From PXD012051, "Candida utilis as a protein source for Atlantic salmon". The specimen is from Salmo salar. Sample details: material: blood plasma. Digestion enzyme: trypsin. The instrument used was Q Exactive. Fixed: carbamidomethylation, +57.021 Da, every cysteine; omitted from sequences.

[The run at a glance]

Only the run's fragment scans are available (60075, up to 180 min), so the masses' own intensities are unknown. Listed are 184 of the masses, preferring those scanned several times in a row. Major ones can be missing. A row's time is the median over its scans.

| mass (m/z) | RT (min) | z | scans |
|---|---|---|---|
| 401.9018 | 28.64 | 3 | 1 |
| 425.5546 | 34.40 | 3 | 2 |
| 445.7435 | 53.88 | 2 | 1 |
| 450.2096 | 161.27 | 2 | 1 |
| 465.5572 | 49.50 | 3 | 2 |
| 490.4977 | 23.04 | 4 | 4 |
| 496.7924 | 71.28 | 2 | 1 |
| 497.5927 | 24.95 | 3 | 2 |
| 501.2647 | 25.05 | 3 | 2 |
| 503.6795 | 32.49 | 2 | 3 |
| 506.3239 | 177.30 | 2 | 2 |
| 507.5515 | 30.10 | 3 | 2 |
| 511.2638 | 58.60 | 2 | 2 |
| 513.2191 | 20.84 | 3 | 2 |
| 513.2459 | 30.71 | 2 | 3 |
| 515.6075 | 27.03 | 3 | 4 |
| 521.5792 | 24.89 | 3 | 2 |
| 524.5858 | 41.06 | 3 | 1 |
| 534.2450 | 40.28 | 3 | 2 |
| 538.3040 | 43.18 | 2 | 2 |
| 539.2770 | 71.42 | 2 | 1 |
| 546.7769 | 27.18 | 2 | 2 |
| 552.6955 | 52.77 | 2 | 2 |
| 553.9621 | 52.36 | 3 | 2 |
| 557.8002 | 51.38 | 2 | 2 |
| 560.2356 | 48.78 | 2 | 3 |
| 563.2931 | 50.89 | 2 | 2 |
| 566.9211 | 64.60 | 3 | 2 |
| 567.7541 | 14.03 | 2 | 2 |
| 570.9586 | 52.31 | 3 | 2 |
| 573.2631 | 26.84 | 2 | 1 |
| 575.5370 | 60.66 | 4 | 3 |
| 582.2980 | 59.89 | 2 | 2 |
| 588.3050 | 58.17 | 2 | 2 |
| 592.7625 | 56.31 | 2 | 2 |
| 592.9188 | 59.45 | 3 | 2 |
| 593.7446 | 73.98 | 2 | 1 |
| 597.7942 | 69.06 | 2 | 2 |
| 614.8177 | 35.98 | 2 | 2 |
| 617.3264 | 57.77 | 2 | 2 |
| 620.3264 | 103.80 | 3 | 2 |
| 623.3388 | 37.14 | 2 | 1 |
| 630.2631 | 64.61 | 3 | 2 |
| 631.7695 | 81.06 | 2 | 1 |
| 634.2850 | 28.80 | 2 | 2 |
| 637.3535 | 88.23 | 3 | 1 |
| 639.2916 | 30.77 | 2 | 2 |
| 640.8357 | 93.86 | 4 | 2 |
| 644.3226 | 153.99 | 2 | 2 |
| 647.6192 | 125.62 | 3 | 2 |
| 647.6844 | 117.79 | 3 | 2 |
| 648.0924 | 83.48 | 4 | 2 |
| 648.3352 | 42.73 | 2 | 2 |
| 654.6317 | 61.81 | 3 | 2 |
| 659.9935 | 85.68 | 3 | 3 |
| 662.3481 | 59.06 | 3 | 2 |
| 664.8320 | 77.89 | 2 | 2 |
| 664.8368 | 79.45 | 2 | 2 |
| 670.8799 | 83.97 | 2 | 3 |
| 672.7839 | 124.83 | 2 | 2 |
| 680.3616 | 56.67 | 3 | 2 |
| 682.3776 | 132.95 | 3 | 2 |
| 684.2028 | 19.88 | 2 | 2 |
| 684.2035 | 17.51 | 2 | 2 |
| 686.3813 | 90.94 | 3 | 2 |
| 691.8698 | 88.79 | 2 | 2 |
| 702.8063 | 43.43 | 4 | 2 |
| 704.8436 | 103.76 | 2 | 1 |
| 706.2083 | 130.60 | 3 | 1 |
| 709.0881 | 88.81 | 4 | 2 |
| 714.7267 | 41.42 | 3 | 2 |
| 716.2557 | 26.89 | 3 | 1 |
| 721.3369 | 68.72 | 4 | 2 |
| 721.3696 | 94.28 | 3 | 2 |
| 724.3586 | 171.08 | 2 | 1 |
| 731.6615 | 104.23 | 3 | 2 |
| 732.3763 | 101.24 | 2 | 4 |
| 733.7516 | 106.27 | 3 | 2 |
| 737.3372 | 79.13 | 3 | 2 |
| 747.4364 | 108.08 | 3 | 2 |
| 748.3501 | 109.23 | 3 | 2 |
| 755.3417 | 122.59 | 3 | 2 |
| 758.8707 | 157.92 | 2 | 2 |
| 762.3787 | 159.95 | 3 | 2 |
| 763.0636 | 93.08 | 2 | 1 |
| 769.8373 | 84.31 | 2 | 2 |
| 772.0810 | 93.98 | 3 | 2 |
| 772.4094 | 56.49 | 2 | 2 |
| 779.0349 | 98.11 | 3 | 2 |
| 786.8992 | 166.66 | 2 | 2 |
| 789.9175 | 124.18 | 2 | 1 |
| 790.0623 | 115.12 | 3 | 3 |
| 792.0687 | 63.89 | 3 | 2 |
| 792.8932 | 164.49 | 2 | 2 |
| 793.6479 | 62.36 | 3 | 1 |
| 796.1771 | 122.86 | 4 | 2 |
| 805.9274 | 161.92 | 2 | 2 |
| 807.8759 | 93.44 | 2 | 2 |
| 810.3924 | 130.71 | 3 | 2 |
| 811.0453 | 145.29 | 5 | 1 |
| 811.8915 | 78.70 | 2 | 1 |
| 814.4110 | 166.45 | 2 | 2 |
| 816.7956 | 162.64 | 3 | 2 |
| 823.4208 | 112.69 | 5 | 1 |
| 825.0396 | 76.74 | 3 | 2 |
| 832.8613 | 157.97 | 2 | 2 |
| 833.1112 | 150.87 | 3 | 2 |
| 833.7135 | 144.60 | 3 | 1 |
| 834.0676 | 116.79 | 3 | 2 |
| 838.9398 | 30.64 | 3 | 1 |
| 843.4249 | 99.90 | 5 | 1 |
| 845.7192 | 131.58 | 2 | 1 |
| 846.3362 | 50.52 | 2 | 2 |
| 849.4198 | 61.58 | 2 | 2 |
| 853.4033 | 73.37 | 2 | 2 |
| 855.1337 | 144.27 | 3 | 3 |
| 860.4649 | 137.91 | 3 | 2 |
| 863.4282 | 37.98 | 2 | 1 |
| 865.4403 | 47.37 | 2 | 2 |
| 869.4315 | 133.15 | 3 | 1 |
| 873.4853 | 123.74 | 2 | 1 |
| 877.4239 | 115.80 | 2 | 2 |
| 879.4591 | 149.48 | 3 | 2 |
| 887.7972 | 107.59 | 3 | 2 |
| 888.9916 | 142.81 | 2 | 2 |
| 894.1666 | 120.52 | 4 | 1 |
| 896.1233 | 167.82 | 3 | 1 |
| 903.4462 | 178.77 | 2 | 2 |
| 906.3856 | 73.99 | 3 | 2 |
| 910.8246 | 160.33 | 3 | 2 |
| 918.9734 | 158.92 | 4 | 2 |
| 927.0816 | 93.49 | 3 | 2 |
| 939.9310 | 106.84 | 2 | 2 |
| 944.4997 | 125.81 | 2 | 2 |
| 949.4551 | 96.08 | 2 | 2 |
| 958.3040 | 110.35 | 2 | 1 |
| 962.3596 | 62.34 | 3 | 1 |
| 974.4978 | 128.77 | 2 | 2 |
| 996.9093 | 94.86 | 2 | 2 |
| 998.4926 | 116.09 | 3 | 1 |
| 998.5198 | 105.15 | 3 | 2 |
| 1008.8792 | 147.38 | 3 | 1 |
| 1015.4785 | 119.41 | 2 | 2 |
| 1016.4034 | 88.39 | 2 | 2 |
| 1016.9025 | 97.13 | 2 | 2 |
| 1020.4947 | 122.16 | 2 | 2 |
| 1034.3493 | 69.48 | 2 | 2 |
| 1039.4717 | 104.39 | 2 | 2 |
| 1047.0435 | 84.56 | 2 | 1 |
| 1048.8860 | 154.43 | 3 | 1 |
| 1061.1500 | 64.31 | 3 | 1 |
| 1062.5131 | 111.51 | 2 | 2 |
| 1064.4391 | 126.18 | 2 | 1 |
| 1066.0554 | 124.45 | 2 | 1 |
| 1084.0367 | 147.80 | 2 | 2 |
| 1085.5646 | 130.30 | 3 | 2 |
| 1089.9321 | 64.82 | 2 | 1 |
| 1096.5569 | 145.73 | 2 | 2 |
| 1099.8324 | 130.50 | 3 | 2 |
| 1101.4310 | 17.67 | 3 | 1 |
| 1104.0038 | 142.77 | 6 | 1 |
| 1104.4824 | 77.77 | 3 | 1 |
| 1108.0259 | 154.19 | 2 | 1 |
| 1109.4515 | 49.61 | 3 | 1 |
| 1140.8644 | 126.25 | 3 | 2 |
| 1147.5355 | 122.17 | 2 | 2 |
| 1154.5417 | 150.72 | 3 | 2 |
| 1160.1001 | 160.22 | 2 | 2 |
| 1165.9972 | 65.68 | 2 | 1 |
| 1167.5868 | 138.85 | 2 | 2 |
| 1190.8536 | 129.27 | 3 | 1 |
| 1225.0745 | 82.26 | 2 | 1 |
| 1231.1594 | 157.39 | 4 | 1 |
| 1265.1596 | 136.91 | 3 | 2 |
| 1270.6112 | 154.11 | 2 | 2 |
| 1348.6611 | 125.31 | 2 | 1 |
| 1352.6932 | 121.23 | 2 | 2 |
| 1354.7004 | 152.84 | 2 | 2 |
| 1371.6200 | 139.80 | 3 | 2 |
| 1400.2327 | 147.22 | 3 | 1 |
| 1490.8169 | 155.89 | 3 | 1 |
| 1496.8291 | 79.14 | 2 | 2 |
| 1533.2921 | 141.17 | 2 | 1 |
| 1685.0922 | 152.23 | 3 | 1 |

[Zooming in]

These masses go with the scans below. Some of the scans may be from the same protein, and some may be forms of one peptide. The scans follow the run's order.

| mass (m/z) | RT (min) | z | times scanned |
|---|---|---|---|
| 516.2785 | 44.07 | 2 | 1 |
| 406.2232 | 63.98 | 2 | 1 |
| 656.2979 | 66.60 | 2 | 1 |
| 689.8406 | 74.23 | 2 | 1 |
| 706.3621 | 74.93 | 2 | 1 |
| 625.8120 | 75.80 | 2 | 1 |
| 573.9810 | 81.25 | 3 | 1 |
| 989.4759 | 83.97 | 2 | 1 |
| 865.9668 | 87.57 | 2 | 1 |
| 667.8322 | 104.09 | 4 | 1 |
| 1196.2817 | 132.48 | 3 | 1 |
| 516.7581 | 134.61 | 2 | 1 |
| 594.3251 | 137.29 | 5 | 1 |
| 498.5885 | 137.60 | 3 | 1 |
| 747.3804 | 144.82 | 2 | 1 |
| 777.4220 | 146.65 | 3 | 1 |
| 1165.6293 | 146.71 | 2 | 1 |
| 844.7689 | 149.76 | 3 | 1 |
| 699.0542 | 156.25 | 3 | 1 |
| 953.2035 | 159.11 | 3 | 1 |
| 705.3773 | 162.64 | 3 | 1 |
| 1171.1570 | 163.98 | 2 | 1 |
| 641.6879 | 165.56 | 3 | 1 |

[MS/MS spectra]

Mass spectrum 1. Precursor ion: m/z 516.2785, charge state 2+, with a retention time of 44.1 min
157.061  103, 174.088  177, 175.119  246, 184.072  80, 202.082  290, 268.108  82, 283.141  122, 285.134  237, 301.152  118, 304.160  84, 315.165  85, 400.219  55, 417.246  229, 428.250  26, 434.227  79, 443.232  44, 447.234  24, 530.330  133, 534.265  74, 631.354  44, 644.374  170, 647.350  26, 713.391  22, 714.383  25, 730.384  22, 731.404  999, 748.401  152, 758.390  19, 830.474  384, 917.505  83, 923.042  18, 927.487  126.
Putative peptide: NSVSNIIER [near certain]
Ions assigned:
| m/z | ion |
|---|---|
| 731.404 | y6 |
| 830.474 | y7 |
| 202.082 | b2 |
| 175.119 | y1 |
| 417.246 | y3 |
| 174.088 | a2 |
| 644.374 | y5 |
| 530.330 | y4 |
| 283.141 | b3-H2O |
| 301.152 | b3 |
| 315.165 | internal-SNI |
| 304.160 | y2 |
| 917.505 | y8 |
| 184.072 | b2-H2O |
| 400.219 | y3-NH3 |
| 428.250 | internal-SNII |
| 714.383 | y6-NH3 |
| 713.391 | y6-H2O |
Likely co-fragmented peptide: FHTLSGWGK (2+), giving b2 285.134, y4 447.234, y5 534.265, y6 647.350, y7 748.401

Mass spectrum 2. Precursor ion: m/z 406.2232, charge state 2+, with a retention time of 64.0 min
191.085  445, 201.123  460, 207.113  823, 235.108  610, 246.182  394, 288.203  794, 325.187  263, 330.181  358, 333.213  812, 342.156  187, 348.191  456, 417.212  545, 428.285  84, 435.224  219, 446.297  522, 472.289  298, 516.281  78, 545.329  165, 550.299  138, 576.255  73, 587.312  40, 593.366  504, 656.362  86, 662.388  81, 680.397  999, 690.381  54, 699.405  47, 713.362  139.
Putative peptide: MSFLSVK [near certain]
Ions assigned:
| m/z | ion |
|---|---|
| 680.397 | y6 |
| 333.213 | y3 |
| 446.297 | y4 |
| 593.366 | y5 |
| 348.191 | internal-SFL |
| 191.085 | a2 |
| 246.182 | y2 |
| 330.181 | internal-SFL-H2O |
| 435.224 | internal-SFLS |
| 428.285 | y4-H2O |
| 662.388 | y6-H2O |

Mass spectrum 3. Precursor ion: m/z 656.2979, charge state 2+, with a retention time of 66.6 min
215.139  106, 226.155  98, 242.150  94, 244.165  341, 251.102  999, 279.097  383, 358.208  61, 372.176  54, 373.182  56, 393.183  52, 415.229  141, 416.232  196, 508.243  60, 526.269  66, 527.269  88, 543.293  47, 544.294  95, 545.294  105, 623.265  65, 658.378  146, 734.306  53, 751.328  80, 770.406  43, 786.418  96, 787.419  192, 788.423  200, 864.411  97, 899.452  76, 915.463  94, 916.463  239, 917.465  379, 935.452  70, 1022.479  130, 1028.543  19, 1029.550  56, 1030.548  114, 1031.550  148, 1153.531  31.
Putative peptide: SAMSAIQDEMTK [very likely]
Ions assigned:
| m/z | ion |
|---|---|
| 1022.479 | y9 |
| 864.411 | y7 |
| 751.328 | y6 |
| 935.452 | y8 |
| 623.265 | y5 |
| 508.243 | y4 |
| 734.306 | y6-NH3 |
| 1153.531 | y10 |

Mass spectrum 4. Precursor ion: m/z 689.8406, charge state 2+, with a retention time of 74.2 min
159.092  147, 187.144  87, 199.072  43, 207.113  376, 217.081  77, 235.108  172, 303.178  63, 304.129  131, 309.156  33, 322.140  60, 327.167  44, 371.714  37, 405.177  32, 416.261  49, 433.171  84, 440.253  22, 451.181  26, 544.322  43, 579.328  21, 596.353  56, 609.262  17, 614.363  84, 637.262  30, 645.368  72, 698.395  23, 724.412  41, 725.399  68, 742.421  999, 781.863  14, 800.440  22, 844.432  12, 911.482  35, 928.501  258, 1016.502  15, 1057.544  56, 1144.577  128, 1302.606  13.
Putative peptide: SFSEWPTQIRQ [near certain]
Ions assigned:
| m/z | ion |
|---|---|
| 742.421 | y6 |
| 207.113 | a2 |
| 928.501 | y7 |
| 235.108 | b2 |
| 159.092 | imm(W) |
| 304.129 | b3-H2O |
| 1144.577 | y9 |
| 433.171 | b4-H2O |
| 217.081 | internal-SE |
| 645.368 | y5 |
| 725.399 | y6-NH3 |
| 303.178 | y2 |
| 322.140 | b3 |
| 596.353 | internal-PTQIR |
| 1057.544 | y8 |
| 416.261 | y3 |
| 327.167 | internal-PTQ |
| 199.072 | internal-SE-H2O |
| 544.322 | y4 |
| 724.412 | y6-H2O |
| 371.714 | y6++ |
| 911.482 | y7-NH3 |
| 309.156 | internal-PTQ-H2O |
| 637.262 | b5 |
| 451.181 | b4 |
| 440.253 | internal-PTQI |

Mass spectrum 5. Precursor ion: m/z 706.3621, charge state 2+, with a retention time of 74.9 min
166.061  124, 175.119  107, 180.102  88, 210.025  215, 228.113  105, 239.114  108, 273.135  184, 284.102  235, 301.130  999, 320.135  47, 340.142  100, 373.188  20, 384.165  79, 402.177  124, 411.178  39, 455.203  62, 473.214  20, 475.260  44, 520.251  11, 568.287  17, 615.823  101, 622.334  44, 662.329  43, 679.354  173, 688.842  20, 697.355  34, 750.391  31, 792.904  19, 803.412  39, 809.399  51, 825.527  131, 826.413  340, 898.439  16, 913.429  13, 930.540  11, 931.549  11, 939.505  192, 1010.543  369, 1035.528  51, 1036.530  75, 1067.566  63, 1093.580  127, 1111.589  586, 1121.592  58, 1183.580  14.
Putative peptide: YHTAIFGFSVNR [near certain]
Ions assigned:
| m/z | ion |
|---|---|
| 301.130 | b2 |
| 1111.589 | y10 |
| 1010.543 | y9 |
| 826.413 | y7 |
| 939.505 | y8 |
| 273.135 | a2 |
| 679.354 | y6 |
| 1093.580 | y10-H2O |
| 402.177 | b3 |
| 239.114 | internal-HT |
| 175.119 | y1 |
| 615.823 | y11-H2O++ |
| 384.165 | b3-H2O |
| 455.203 | b4-H2O |
| 809.399 | y7-NH3 |
| 622.334 | y5 |
| 475.260 | y4 |
| 662.329 | y6-NH3 |
| 697.355 | parent-H2O++ |
| 473.214 | b4 |
| 568.287 | b5-H2O |

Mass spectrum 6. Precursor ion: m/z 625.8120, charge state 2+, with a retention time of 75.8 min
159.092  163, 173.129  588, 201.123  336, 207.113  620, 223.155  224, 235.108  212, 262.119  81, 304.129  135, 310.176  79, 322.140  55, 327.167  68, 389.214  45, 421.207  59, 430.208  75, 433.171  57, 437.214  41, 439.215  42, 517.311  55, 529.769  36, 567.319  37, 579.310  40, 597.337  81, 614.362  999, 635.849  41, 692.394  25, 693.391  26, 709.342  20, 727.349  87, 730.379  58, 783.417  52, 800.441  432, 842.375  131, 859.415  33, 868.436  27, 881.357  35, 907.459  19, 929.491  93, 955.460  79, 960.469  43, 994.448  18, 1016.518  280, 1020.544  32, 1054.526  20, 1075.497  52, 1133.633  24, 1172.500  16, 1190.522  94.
Relative to scan 4, this peptide measures about 128.06 Da lighter. Shared peaks include scan 4's b2 and b3. Shifted by that mass: scan 4's y5 to 517.311 (y4 here), y6 to 614.362 (y5 here), y7 to 800.441 (y6 here), y8 to 929.491 (y7 here), y9 to 1016.518 (y8 here).
Putative peptide: SFSEWPTQIR [near certain]
Ions assigned:
| m/z | ion |
|---|---|
| 614.362 | y5 |
| 207.113 | a2 |
| 800.441 | y6 |
| 1016.518 | y8 |
| 235.108 | b2 |
| 159.092 | imm(W) |
| 304.129 | b3-H2O |
| 929.491 | y7 |
| 597.337 | y5-NH3 |
| 327.167 | internal-PTQ |
| 433.171 | b4-H2O |
| 322.140 | b3 |
| 517.311 | y4 |
| 783.417 | y6-NH3 |

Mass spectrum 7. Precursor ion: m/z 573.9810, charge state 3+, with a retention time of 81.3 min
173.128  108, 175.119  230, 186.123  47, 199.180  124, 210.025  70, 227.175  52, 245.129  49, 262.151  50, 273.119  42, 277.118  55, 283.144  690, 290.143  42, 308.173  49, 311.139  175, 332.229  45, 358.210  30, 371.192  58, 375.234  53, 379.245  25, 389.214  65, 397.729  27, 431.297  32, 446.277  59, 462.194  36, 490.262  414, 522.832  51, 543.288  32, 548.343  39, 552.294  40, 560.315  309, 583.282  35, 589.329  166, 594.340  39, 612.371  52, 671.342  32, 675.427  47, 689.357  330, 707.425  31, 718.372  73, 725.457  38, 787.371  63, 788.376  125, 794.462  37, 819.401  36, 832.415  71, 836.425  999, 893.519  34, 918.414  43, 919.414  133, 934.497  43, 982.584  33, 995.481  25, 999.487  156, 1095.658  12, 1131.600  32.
Putative peptide: IKIQEIYNEVTVDR [near certain]
Ions assigned:
| m/z | ion |
|---|---|
| 490.262 | y4 |
| 175.119 | y1 |
| 589.329 | y5 |
| 718.372 | y6 |
| 832.415 | y7 |
| 389.214 | y3 |
| 371.192 | internal-IQE |
| 612.371 | b5 |
| 290.143 | y2 |
| 273.119 | y2-NH3 |
| 725.457 | b6 |
| 1131.600 | b9 |
| 995.481 | y8 |

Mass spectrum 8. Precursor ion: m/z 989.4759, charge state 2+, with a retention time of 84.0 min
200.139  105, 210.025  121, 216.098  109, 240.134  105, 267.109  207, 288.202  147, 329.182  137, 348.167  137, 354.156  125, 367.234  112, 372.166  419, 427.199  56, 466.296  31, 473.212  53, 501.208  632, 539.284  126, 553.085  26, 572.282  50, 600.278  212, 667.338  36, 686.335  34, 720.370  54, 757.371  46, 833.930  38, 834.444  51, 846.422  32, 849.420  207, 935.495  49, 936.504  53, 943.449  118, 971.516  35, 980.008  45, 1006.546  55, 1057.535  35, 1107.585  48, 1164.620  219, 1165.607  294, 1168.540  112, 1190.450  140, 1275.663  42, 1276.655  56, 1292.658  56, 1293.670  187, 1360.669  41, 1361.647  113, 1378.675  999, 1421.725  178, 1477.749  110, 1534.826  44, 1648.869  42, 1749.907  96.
Putative peptide: AYHEVPLGFDTLQNSMR [very likely]
Ions assigned:
| m/z | ion |
|---|---|
| 1378.675 | y12 |
| 501.208 | b4 |
| 372.166 | b3 |
| 600.278 | b5 |
| 267.109 | internal-HE |
| 849.420 | y7 |
| 354.156 | b3-H2O |
| 1361.647 | y12-NH3 |
| 1168.540 | y10 |
| 367.234 | internal-VPLG |
| 1477.749 | y13 |
| 473.212 | a4 |
| 572.282 | a5 |
| 1360.669 | y12-H2O |

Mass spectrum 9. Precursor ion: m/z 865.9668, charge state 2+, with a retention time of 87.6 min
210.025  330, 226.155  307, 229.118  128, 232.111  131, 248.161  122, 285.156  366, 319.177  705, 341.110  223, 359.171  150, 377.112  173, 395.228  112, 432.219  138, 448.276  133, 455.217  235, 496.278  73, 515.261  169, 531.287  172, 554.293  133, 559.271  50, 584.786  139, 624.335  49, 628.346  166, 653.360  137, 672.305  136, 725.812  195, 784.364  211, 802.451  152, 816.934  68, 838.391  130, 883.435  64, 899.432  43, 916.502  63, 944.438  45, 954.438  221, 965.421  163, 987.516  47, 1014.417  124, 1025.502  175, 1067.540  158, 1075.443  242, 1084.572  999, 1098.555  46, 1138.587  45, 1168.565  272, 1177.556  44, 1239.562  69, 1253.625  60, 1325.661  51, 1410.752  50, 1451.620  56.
Putative peptide: GVQFTIPGSNVVVNGNK selected as M+1 [very likely]
Ions assigned:
| m/z | ion |
|---|---|
| 1084.572 | y11 |
| 285.156 | b3 |
| 531.287 | y5 |
| 515.261 | b5-H2O |
| 628.346 | b6-H2O |
| 1067.540 | y11-NH3 |
| 432.219 | b4 |
| 554.293 | internal-PGSNVV |
| 987.516 | y10 |

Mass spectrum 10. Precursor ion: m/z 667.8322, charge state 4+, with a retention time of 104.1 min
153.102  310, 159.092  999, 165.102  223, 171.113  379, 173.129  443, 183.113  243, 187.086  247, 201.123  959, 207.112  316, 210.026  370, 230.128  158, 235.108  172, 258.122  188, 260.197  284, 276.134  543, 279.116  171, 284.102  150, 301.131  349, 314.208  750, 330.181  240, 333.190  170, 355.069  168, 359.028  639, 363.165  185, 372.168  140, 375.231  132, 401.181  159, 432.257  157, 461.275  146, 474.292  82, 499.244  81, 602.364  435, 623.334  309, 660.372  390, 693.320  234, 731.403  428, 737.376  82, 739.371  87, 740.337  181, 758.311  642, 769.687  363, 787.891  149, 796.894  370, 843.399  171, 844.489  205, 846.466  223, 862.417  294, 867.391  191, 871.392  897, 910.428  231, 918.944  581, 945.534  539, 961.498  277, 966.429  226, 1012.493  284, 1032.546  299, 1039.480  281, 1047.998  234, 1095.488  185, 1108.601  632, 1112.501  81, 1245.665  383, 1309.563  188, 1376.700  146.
Putative peptide: LSFQVAWNMNTMHYTIEGLKER [near certain]
Ions assigned:
| m/z | ion |
|---|---|
| 159.092 | imm(W) |
| 201.123 | b2 |
| 1108.601 | y9 |
| 918.944 | y15++ |
| 945.534 | y8 |
| 173.129 | a2 |
| 602.364 | y5 |
| 731.403 | y6 |
| 1245.665 | y10 |
| 623.334 | y10++ |
| 183.113 | b2-H2O |
| 330.181 | b3-H2O |
| 910.428 | y15-NH3++ |
| 844.489 | y7 |
| 363.165 | internal-SFQ |
| 432.257 | y3 |
| 787.891 | y13-NH3++ |
| 1376.700 | y11 |
| 372.168 | internal-AWN |
| 739.371 | y12++ |

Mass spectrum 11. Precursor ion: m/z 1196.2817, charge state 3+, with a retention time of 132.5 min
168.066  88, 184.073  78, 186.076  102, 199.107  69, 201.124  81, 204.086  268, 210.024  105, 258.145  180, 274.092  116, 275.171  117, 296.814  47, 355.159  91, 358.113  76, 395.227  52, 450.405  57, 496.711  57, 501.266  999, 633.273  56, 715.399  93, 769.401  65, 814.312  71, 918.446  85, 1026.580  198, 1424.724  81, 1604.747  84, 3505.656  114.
Putative peptide: SITIGEHTINLDEIASQISNFEM(ox)PTITIPEQK selected as M+1 [toss-up]
Ions assigned:
| m/z | ion |
|---|---|
| 501.266 | y4 |
| 1026.580 | y9 |
| 258.145 | y2-NH3 |
| 275.171 | y2 |
| 715.399 | y6 |
| 355.159 | internal-PEQ |
| 201.124 | b2 |
| 1424.724 | y25++ |
| 199.107 | internal-PT |

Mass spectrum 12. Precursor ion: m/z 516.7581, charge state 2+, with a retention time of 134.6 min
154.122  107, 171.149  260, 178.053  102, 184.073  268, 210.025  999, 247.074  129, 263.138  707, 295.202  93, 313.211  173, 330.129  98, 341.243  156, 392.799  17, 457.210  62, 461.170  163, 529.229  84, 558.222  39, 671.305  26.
Putative peptide: MDVDVPLPF [likely]
Ions assigned:
| m/z | ion |
|---|---|
| 263.138 | y2 |
| 461.170 | b4 |
| 247.074 | b2 |
| 330.129 | internal-DVD |

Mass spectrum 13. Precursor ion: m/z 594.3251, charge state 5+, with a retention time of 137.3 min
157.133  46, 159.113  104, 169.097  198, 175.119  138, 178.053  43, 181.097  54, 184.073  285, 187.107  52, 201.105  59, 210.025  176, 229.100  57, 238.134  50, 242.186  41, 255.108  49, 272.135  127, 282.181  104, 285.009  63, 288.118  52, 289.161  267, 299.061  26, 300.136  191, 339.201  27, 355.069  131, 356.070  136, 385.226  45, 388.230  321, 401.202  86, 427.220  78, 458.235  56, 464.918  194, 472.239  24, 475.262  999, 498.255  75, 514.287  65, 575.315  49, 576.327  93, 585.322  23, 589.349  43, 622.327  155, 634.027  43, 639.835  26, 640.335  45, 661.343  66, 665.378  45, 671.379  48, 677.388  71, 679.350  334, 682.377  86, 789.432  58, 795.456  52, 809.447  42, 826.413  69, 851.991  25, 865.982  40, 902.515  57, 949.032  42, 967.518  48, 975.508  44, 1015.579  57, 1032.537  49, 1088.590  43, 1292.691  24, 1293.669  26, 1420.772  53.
Relative to scan 5, this peptide measures about 1555.88 Da heavier. Shared peaks include that scan's y1, y4, y5, y6 and y7.
Putative peptide: MPAITDALLKFINKYHTAIFGFSVNR [very likely]
Ions assigned:
| m/z | ion |
|---|---|
| 475.262 | y4 |
| 679.350 | y6 |
| 388.230 | y3 |
| 289.161 | y2 |
| 169.097 | internal-PA |
| 300.136 | b3 |
| 622.327 | y5 |
| 175.119 | y1 |
| 272.135 | y2-NH3 |
| 282.181 | internal-PAI |
| 159.113 | internal-SV-CO |
| 401.202 | internal-AITD |
| 498.255 | internal-PAITD |
| 826.413 | y7 |
| 661.343 | y6-H2O |
| 201.105 | a2 |
| 229.100 | b2 |
| 458.235 | y4-NH3 |
| 187.107 | internal-SV |
| 288.118 | internal-TDA |
| 238.134 | y4++ |
| 242.186 | internal-LK |

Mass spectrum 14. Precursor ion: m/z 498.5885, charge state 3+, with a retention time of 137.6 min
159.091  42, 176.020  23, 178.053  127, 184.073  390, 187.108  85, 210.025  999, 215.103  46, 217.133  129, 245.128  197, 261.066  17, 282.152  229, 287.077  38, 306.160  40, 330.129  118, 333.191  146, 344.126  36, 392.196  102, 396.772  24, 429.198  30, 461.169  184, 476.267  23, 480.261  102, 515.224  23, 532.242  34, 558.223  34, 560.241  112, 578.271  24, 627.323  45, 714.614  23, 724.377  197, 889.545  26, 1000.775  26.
Putative peptide: MDVDVPLPFFWK [near certain]
Ions assigned:
| m/z | ion |
|---|---|
| 724.377 | y5 |
| 461.169 | b4 |
| 333.191 | y2 |
| 330.129 | internal-DVD |
| 560.241 | b5 |
| 392.196 | internal-PFF |
| 480.261 | y3 |
| 627.323 | y4 |
| 159.091 | imm(W) |
| 532.242 | a5 |
| 429.198 | internal-DVDV |
| 578.271 | internal-PFFW |

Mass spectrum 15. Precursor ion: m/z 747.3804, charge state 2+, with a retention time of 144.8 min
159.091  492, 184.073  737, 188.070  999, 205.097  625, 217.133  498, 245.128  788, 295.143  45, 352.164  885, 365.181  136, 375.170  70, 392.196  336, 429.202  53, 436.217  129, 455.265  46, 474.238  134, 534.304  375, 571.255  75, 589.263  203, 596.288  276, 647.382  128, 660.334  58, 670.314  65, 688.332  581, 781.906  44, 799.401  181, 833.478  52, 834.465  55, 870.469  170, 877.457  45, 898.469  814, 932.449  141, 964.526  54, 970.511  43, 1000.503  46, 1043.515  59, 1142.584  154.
Putative peptide: KMDVDVPLPFFW [near certain]
Ions assigned:
| m/z | ion |
|---|---|
| 352.164 | y2 |
| 898.469 | b8 |
| 245.128 | internal-PF |
| 205.097 | y1 |
| 688.332 | b6 |
| 217.133 | internal-PF-CO |
| 159.091 | imm(W) |
| 392.196 | internal-PFF |
| 596.288 | y4 |
| 589.263 | b5 |
| 870.469 | a8 |
| 1142.584 | b10 |
| 474.238 | b4 |
| 571.255 | b5-H2O |
| 375.170 | b3 |
| 670.314 | b6-H2O |
| 660.334 | a6 |
| 455.265 | internal-PLPF |
| 295.143 | internal-FF |

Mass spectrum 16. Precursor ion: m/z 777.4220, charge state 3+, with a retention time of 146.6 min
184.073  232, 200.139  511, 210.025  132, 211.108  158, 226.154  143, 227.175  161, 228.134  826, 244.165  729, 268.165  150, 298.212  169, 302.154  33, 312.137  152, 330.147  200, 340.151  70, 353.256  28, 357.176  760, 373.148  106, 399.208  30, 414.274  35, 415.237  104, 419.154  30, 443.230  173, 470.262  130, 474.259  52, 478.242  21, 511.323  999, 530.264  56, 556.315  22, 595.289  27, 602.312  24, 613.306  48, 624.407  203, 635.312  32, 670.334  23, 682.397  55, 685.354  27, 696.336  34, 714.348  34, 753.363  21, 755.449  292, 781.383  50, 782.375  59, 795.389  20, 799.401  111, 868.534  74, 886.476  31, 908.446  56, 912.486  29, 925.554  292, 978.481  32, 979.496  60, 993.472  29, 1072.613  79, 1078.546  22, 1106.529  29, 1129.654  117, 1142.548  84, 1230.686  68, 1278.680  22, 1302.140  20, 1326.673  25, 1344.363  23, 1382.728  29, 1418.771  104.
Putative peptide: NLEIPTMISTTGFGIMLPGLPK [near certain]
Ions assigned:
| m/z | ion |
|---|---|
| 511.323 | y5 |
| 228.134 | b2 |
| 357.176 | b3 |
| 244.165 | y2 |
| 200.139 | a2 |
| 925.554 | y9 |
| 755.449 | y7 |
| 624.407 | y6 |
| 330.147 | internal-PTM |
| 443.230 | internal-IPTM |
| 211.108 | b2-NH3 |
| 312.137 | internal-PTM-H2O |
| 268.165 | internal-LPG |
| 226.154 | y2-H2O |
| 470.262 | b4 |
| 799.401 | b7 |
| 1418.771 | y14 |
| 415.237 | internal-GIML |
| 1072.613 | y10 |
| 868.534 | y8 |
| 340.151 | b3-NH3 |
| 1230.686 | y12 |
| 782.375 | b7-NH3 |
| 530.264 | internal-PTMIS |
| 781.383 | b7-H2O |
| 414.274 | y4 |
| 302.154 | internal-GIM |
| 399.208 | internal-MLPG |
| 912.486 | b8 |

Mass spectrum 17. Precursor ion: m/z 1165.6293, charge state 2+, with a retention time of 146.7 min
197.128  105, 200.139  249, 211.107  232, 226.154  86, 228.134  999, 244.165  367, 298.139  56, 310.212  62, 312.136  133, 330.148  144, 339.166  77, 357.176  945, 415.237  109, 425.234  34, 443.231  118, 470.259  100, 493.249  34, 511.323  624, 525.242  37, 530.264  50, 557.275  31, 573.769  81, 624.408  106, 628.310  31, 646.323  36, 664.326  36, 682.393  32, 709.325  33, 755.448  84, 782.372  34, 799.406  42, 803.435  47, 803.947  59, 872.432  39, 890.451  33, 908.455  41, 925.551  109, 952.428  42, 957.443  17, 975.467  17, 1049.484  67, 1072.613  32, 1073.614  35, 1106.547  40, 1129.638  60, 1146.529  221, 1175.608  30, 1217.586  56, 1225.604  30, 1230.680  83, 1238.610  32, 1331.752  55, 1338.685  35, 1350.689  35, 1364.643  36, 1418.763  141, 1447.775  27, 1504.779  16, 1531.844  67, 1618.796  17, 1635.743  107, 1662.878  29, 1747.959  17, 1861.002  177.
Same neutral mass as scan 16, in a different charge state and at about the same time. The peaks in common include scan 16's y2, y5, y6, y7, y9, y10, y12 and y14.
Putative peptide: NLEIPTMISTTGFGIMLPGLPK [near certain]
Ions assigned:
| m/z | ion |
|---|---|
| 228.134 | b2 |
| 357.176 | b3 |
| 511.323 | y5 |
| 244.165 | y2 |
| 200.139 | a2 |
| 211.107 | b2-NH3 |
| 1861.002 | y18 |
| 330.148 | internal-PTM |
| 1418.763 | y14 |
| 312.136 | internal-PTM-H2O |
| 443.231 | internal-IPTM |
| 415.237 | internal-GIML |
| 925.551 | y9 |
| 624.408 | y6 |
| 470.259 | b4 |
| 226.154 | y2-H2O |
| 755.448 | y7 |
| 1230.680 | y12 |
| 339.166 | b3-H2O |
| 1531.844 | y15 |
| 1129.638 | y11 |
| 1331.752 | y13 |
| 530.264 | internal-PTMIS |
| 799.406 | b7 |
| 1073.614 | y10 isotope |
| 782.372 | b7-NH3 |
| 1072.613 | y10 |
| 1662.878 | y16 |

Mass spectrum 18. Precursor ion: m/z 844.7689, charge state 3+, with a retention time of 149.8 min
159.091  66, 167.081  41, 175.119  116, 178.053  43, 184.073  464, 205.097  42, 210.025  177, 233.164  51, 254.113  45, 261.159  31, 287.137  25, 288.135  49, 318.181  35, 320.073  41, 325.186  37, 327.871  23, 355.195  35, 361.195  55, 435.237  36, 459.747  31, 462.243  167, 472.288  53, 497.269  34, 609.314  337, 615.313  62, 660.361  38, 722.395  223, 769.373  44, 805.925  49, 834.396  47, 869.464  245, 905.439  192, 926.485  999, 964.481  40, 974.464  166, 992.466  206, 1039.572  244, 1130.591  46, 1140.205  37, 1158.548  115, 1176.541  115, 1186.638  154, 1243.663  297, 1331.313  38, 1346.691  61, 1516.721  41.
Putative peptide: KDGITTSMASPSIGFLGFLFTWR [near certain]
Ions assigned:
| m/z | ion |
|---|---|
| 926.485 | y7 |
| 609.314 | y4 |
| 1243.663 | y10 |
| 869.464 | y6 |
| 1039.572 | y8 |
| 722.395 | y5 |
| 992.466 | b10 |
| 905.439 | b9 |
| 462.243 | y3 |
| 974.464 | b10-H2O |
| 1186.638 | y9 |
| 175.119 | y1 |
| 1176.541 | b12 |
| 1158.548 | b12-H2O |
| 159.091 | imm(W) |
| 361.195 | y2 |
| 233.164 | internal-FL-CO |
| 805.925 | y14-NH3++ |
| 288.135 | internal-TW |
| 834.396 | b8 |
| 205.097 | internal-GF |
| 435.237 | y6++ |
| 355.195 | internal-PSIG |
| 318.181 | internal-IGF |
| 497.269 | b5-H2O |
| 261.159 | internal-FL |

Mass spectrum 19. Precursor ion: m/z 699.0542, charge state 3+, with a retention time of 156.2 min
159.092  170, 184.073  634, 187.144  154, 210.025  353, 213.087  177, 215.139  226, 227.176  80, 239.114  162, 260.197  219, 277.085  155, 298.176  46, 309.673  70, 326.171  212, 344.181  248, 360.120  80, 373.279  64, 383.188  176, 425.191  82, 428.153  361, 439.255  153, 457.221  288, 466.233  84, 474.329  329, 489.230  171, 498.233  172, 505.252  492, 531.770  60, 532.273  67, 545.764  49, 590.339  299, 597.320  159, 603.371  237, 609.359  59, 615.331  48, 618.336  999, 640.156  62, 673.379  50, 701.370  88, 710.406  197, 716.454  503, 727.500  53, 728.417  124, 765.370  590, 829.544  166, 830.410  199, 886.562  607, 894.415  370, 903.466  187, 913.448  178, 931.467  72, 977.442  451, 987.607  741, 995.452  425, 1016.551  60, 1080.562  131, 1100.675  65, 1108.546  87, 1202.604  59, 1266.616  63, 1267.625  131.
Putative peptide: RFSNLM(ox)ETITGIIETLIK [near certain]
Ions assigned:
| m/z | ion |
|---|---|
| 618.336 | b5 |
| 987.607 | y9 |
| 886.562 | y8 |
| 765.370 | b6 |
| 716.454 | y6 |
| 505.252 | b4 |
| 977.442 | b8-H2O |
| 995.452 | b8 |
| 894.415 | b7 |
| 474.329 | y4 |
| 590.339 | a5 |
| 344.181 | internal-ETI |
| 603.371 | y5 |
| 215.139 | internal-TI |
| 260.197 | y2 |
| 326.171 | internal-ETI-H2O |
| 830.410 | b7-CH4SO |
| 383.188 | b6++ |
| 498.233 | b8++ |
| 489.230 | b8-H2O++ |
| 829.544 | y7 |
| 277.085 | internal-M(ox)E |
| 187.144 | y3++ |
| 701.370 | b6-CH4SO |
| 1108.546 | b9 |
| 227.176 | internal-II |
| 931.467 | b8-CH4SO |
| 309.673 | b5++ |
| 373.279 | y3 |
| 1266.616 | b11 |

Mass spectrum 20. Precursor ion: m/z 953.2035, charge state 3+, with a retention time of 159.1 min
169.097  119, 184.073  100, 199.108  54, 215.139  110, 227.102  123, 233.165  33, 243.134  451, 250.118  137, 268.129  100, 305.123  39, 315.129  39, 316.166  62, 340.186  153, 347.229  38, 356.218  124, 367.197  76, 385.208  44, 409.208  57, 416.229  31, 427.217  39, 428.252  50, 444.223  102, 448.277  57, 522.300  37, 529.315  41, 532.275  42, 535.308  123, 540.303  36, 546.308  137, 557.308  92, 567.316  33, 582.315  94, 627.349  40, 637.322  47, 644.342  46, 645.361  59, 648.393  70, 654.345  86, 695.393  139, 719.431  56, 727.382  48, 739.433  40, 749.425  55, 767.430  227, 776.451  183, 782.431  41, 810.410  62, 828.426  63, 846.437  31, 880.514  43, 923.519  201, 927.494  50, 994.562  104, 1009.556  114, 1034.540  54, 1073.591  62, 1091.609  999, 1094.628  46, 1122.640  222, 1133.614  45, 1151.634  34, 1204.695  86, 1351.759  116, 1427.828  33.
Putative peptide: IEIPEISLNLPTSVFIPAFGALSTTVK [near certain]
Ions assigned:
| m/z | ion |
|---|---|
| 1091.609 | y11 |
| 243.134 | b2 |
| 1122.640 | b10 |
| 923.519 | y9 |
| 776.451 | y8 |
| 340.186 | internal-EIP |
| 695.393 | b6 |
| 546.308 | y11++ |
| 356.218 | b3 |
| 535.308 | y5 |
| 227.102 | internal-PE |
| 169.097 | internal-PA |
| 1351.759 | y13 |
| 1009.556 | b9 |
| 215.139 | a2 |
| 994.562 | y10 |
| 444.223 | internal-PAFGA |
| 582.315 | b5 |
| 557.308 | internal-PAFGAL |
| 1204.695 | y12 |
| 654.345 | internal-PEISLN |
| 648.393 | y6 |
| 316.166 | internal-PAF |
| 1073.591 | y11-H2O |
| 645.361 | internal-PTSVFI |
| 448.277 | y4 |
| 719.431 | y7 |
| 199.108 | internal-PT |
| 428.252 | internal-ISLN |
| 385.208 | internal-PTSV |
| 532.275 | internal-PTSVF |
| 782.431 | b7 |
| 427.217 | internal-PEIS |
| 347.229 | y3 |
| 540.303 | internal-PEISL |

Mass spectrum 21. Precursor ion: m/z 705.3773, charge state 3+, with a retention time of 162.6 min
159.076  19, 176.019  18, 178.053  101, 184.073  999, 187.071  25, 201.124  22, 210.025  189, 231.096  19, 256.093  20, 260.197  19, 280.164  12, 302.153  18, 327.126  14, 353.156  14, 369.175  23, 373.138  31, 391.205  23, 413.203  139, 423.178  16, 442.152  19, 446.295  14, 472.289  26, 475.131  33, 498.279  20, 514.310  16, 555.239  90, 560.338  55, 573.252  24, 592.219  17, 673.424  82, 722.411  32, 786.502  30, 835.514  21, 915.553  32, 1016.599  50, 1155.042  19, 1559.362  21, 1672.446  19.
Putative peptide: N(deam)AADSIPSIDITELLNSVLK [near certain]
Ions assigned:
| m/z | ion |
|---|---|
| 413.203 | internal-DSIP |
| 555.239 | b6-H2O |
| 673.424 | y6 |
| 560.338 | y5 |
| 1016.599 | y9 |
| 915.553 | y8 |
| 373.138 | b4 |
| 786.502 | y7 |
| 187.071 | b2 |
| 573.252 | b6 |
| 260.197 | y2 |
| 159.076 | a2 |
| 442.152 | b5-H2O |
| 446.295 | y4 |

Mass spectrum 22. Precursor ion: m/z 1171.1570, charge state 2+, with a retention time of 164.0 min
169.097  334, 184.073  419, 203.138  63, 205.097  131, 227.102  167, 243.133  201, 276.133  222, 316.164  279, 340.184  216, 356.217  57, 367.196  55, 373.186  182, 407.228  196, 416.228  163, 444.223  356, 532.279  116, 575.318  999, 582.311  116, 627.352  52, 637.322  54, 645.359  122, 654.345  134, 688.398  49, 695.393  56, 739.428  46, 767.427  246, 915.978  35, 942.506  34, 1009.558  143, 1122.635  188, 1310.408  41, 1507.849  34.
Against scan 20, this peptide measures about 516.29 Da lighter. Recurring here: that scan's b2, b3, b5, b6, b9 and b10. Moved by the same mass: that scan's y7 to 203.138 (y2 here), y9 to 407.228 (y4 here), y11 to 575.318 (y6 here), y12 to 688.398 (y7 here).
Putative peptide: IEIPEISLNLPTSVFIPAFGAL [very likely]
Ions assigned:
| m/z | ion |
|---|---|
| 575.318 | y6 |
| 444.223 | internal-PAFGA |
| 316.164 | internal-PAF |
| 276.133 | internal-AFG |
| 340.184 | internal-EIP |
| 243.133 | b2 |
| 407.228 | y4 |
| 1122.635 | b10 |
| 373.186 | internal-PAFG |
| 1009.558 | b9 |
| 654.345 | internal-PEISLN |
| 645.359 | internal-PTSVFI |
| 582.311 | b5 |
| 203.138 | y2 |
| 356.217 | b3 |
| 695.393 | b6 |
| 688.398 | y7 |

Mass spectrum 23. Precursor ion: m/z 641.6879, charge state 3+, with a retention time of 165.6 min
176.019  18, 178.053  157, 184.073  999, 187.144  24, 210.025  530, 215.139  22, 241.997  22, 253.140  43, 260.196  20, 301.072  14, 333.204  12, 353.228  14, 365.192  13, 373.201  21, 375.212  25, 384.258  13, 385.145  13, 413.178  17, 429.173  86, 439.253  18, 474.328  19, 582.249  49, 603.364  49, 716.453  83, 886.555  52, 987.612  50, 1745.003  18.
Compared with scan 19, this peptide measures about 172.10 Da lighter. The peaks in common include that scan's y2, y3++, y4, y5, y6, y8 and y9.
Putative peptide: FSNLMETITGIIETLIK [very likely]
Ions assigned:
| m/z | ion |
|---|---|
| 716.453 | y6 |
| 886.555 | y8 |
| 987.612 | y9 |
| 603.364 | y5 |
| 187.144 | y3++ |
| 260.196 | y2 |
| 474.328 | y4 |

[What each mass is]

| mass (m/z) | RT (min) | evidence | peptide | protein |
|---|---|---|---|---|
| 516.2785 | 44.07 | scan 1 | NSVSNIIER | apoba |
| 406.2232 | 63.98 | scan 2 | MSFLSVK | apoba |
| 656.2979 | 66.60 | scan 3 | SAMSAIQDEMTK | apoba |
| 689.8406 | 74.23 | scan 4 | SFSEWPTQIRQ | apoba |
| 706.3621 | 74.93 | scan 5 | YHTAIFGFSVNR | apoba |
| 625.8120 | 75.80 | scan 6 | SFSEWPTQIR | apoba |
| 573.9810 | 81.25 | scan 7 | IKIQEIYNEVTVDR | apoba |
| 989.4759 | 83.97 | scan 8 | AYHEVPLGFDTLQNSMR | apoba |
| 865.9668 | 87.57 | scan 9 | GVQFTIPGSNVVVNGNK selected as M+1 | apoba |
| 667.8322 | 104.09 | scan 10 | LSFQVAWNMNTMHYTIEGLKER | apoba |
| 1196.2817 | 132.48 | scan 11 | SITIGEHTINLDEIASQISNFEM(ox)PTITIPEQK selected as M+1 (only a guess) | apoba, if the peptide is right |
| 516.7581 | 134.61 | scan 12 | MDVDVPLPF (uncertain) | apoba, if the peptide is right |
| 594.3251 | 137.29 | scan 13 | MPAITDALLKFINKYHTAIFGFSVNR | apoba |
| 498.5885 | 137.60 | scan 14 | MDVDVPLPFFWK | apoba |
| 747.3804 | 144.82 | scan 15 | KMDVDVPLPFFW | apoba |
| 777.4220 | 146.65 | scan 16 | NLEIPTMISTTGFGIMLPGLPK | apoba |
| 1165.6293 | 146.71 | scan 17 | NLEIPTMISTTGFGIMLPGLPK | apoba |
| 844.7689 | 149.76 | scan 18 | KDGITTSMASPSIGFLGFLFTWR | apoba |
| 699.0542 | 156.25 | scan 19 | RFSNLM(ox)ETITGIIETLIK | apoba |
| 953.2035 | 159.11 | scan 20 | IEIPEISLNLPTSVFIPAFGALSTTVK | apoba |
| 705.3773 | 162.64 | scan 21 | N(deam)AADSIPSIDITELLNSVLK | apoba |
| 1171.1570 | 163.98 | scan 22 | IEIPEISLNLPTSVFIPAFGAL | apoba |
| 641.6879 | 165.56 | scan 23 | FSNLMETITGIIETLIK | apoba |

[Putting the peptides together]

- Scans 1, 2, 3, 4, 5, 6, 7, 8, 9, 10, 13, 14, 15, 16, 17, 18, 19, 20, 21, 22 and 23: 20 peptides of Apolipoprotein B-100 (apoba, A0A1S3SQ44). These scans cover residues 3737-3758, 3775-3781, 3829-3855, 3970-3992, 4028-4075, 4082-4107, 4112-4131, 4170-4204, 4211-4222, 4289-4302 and 4346-4369 of its 4369 residues. Scans 11 and 12 may belong here too.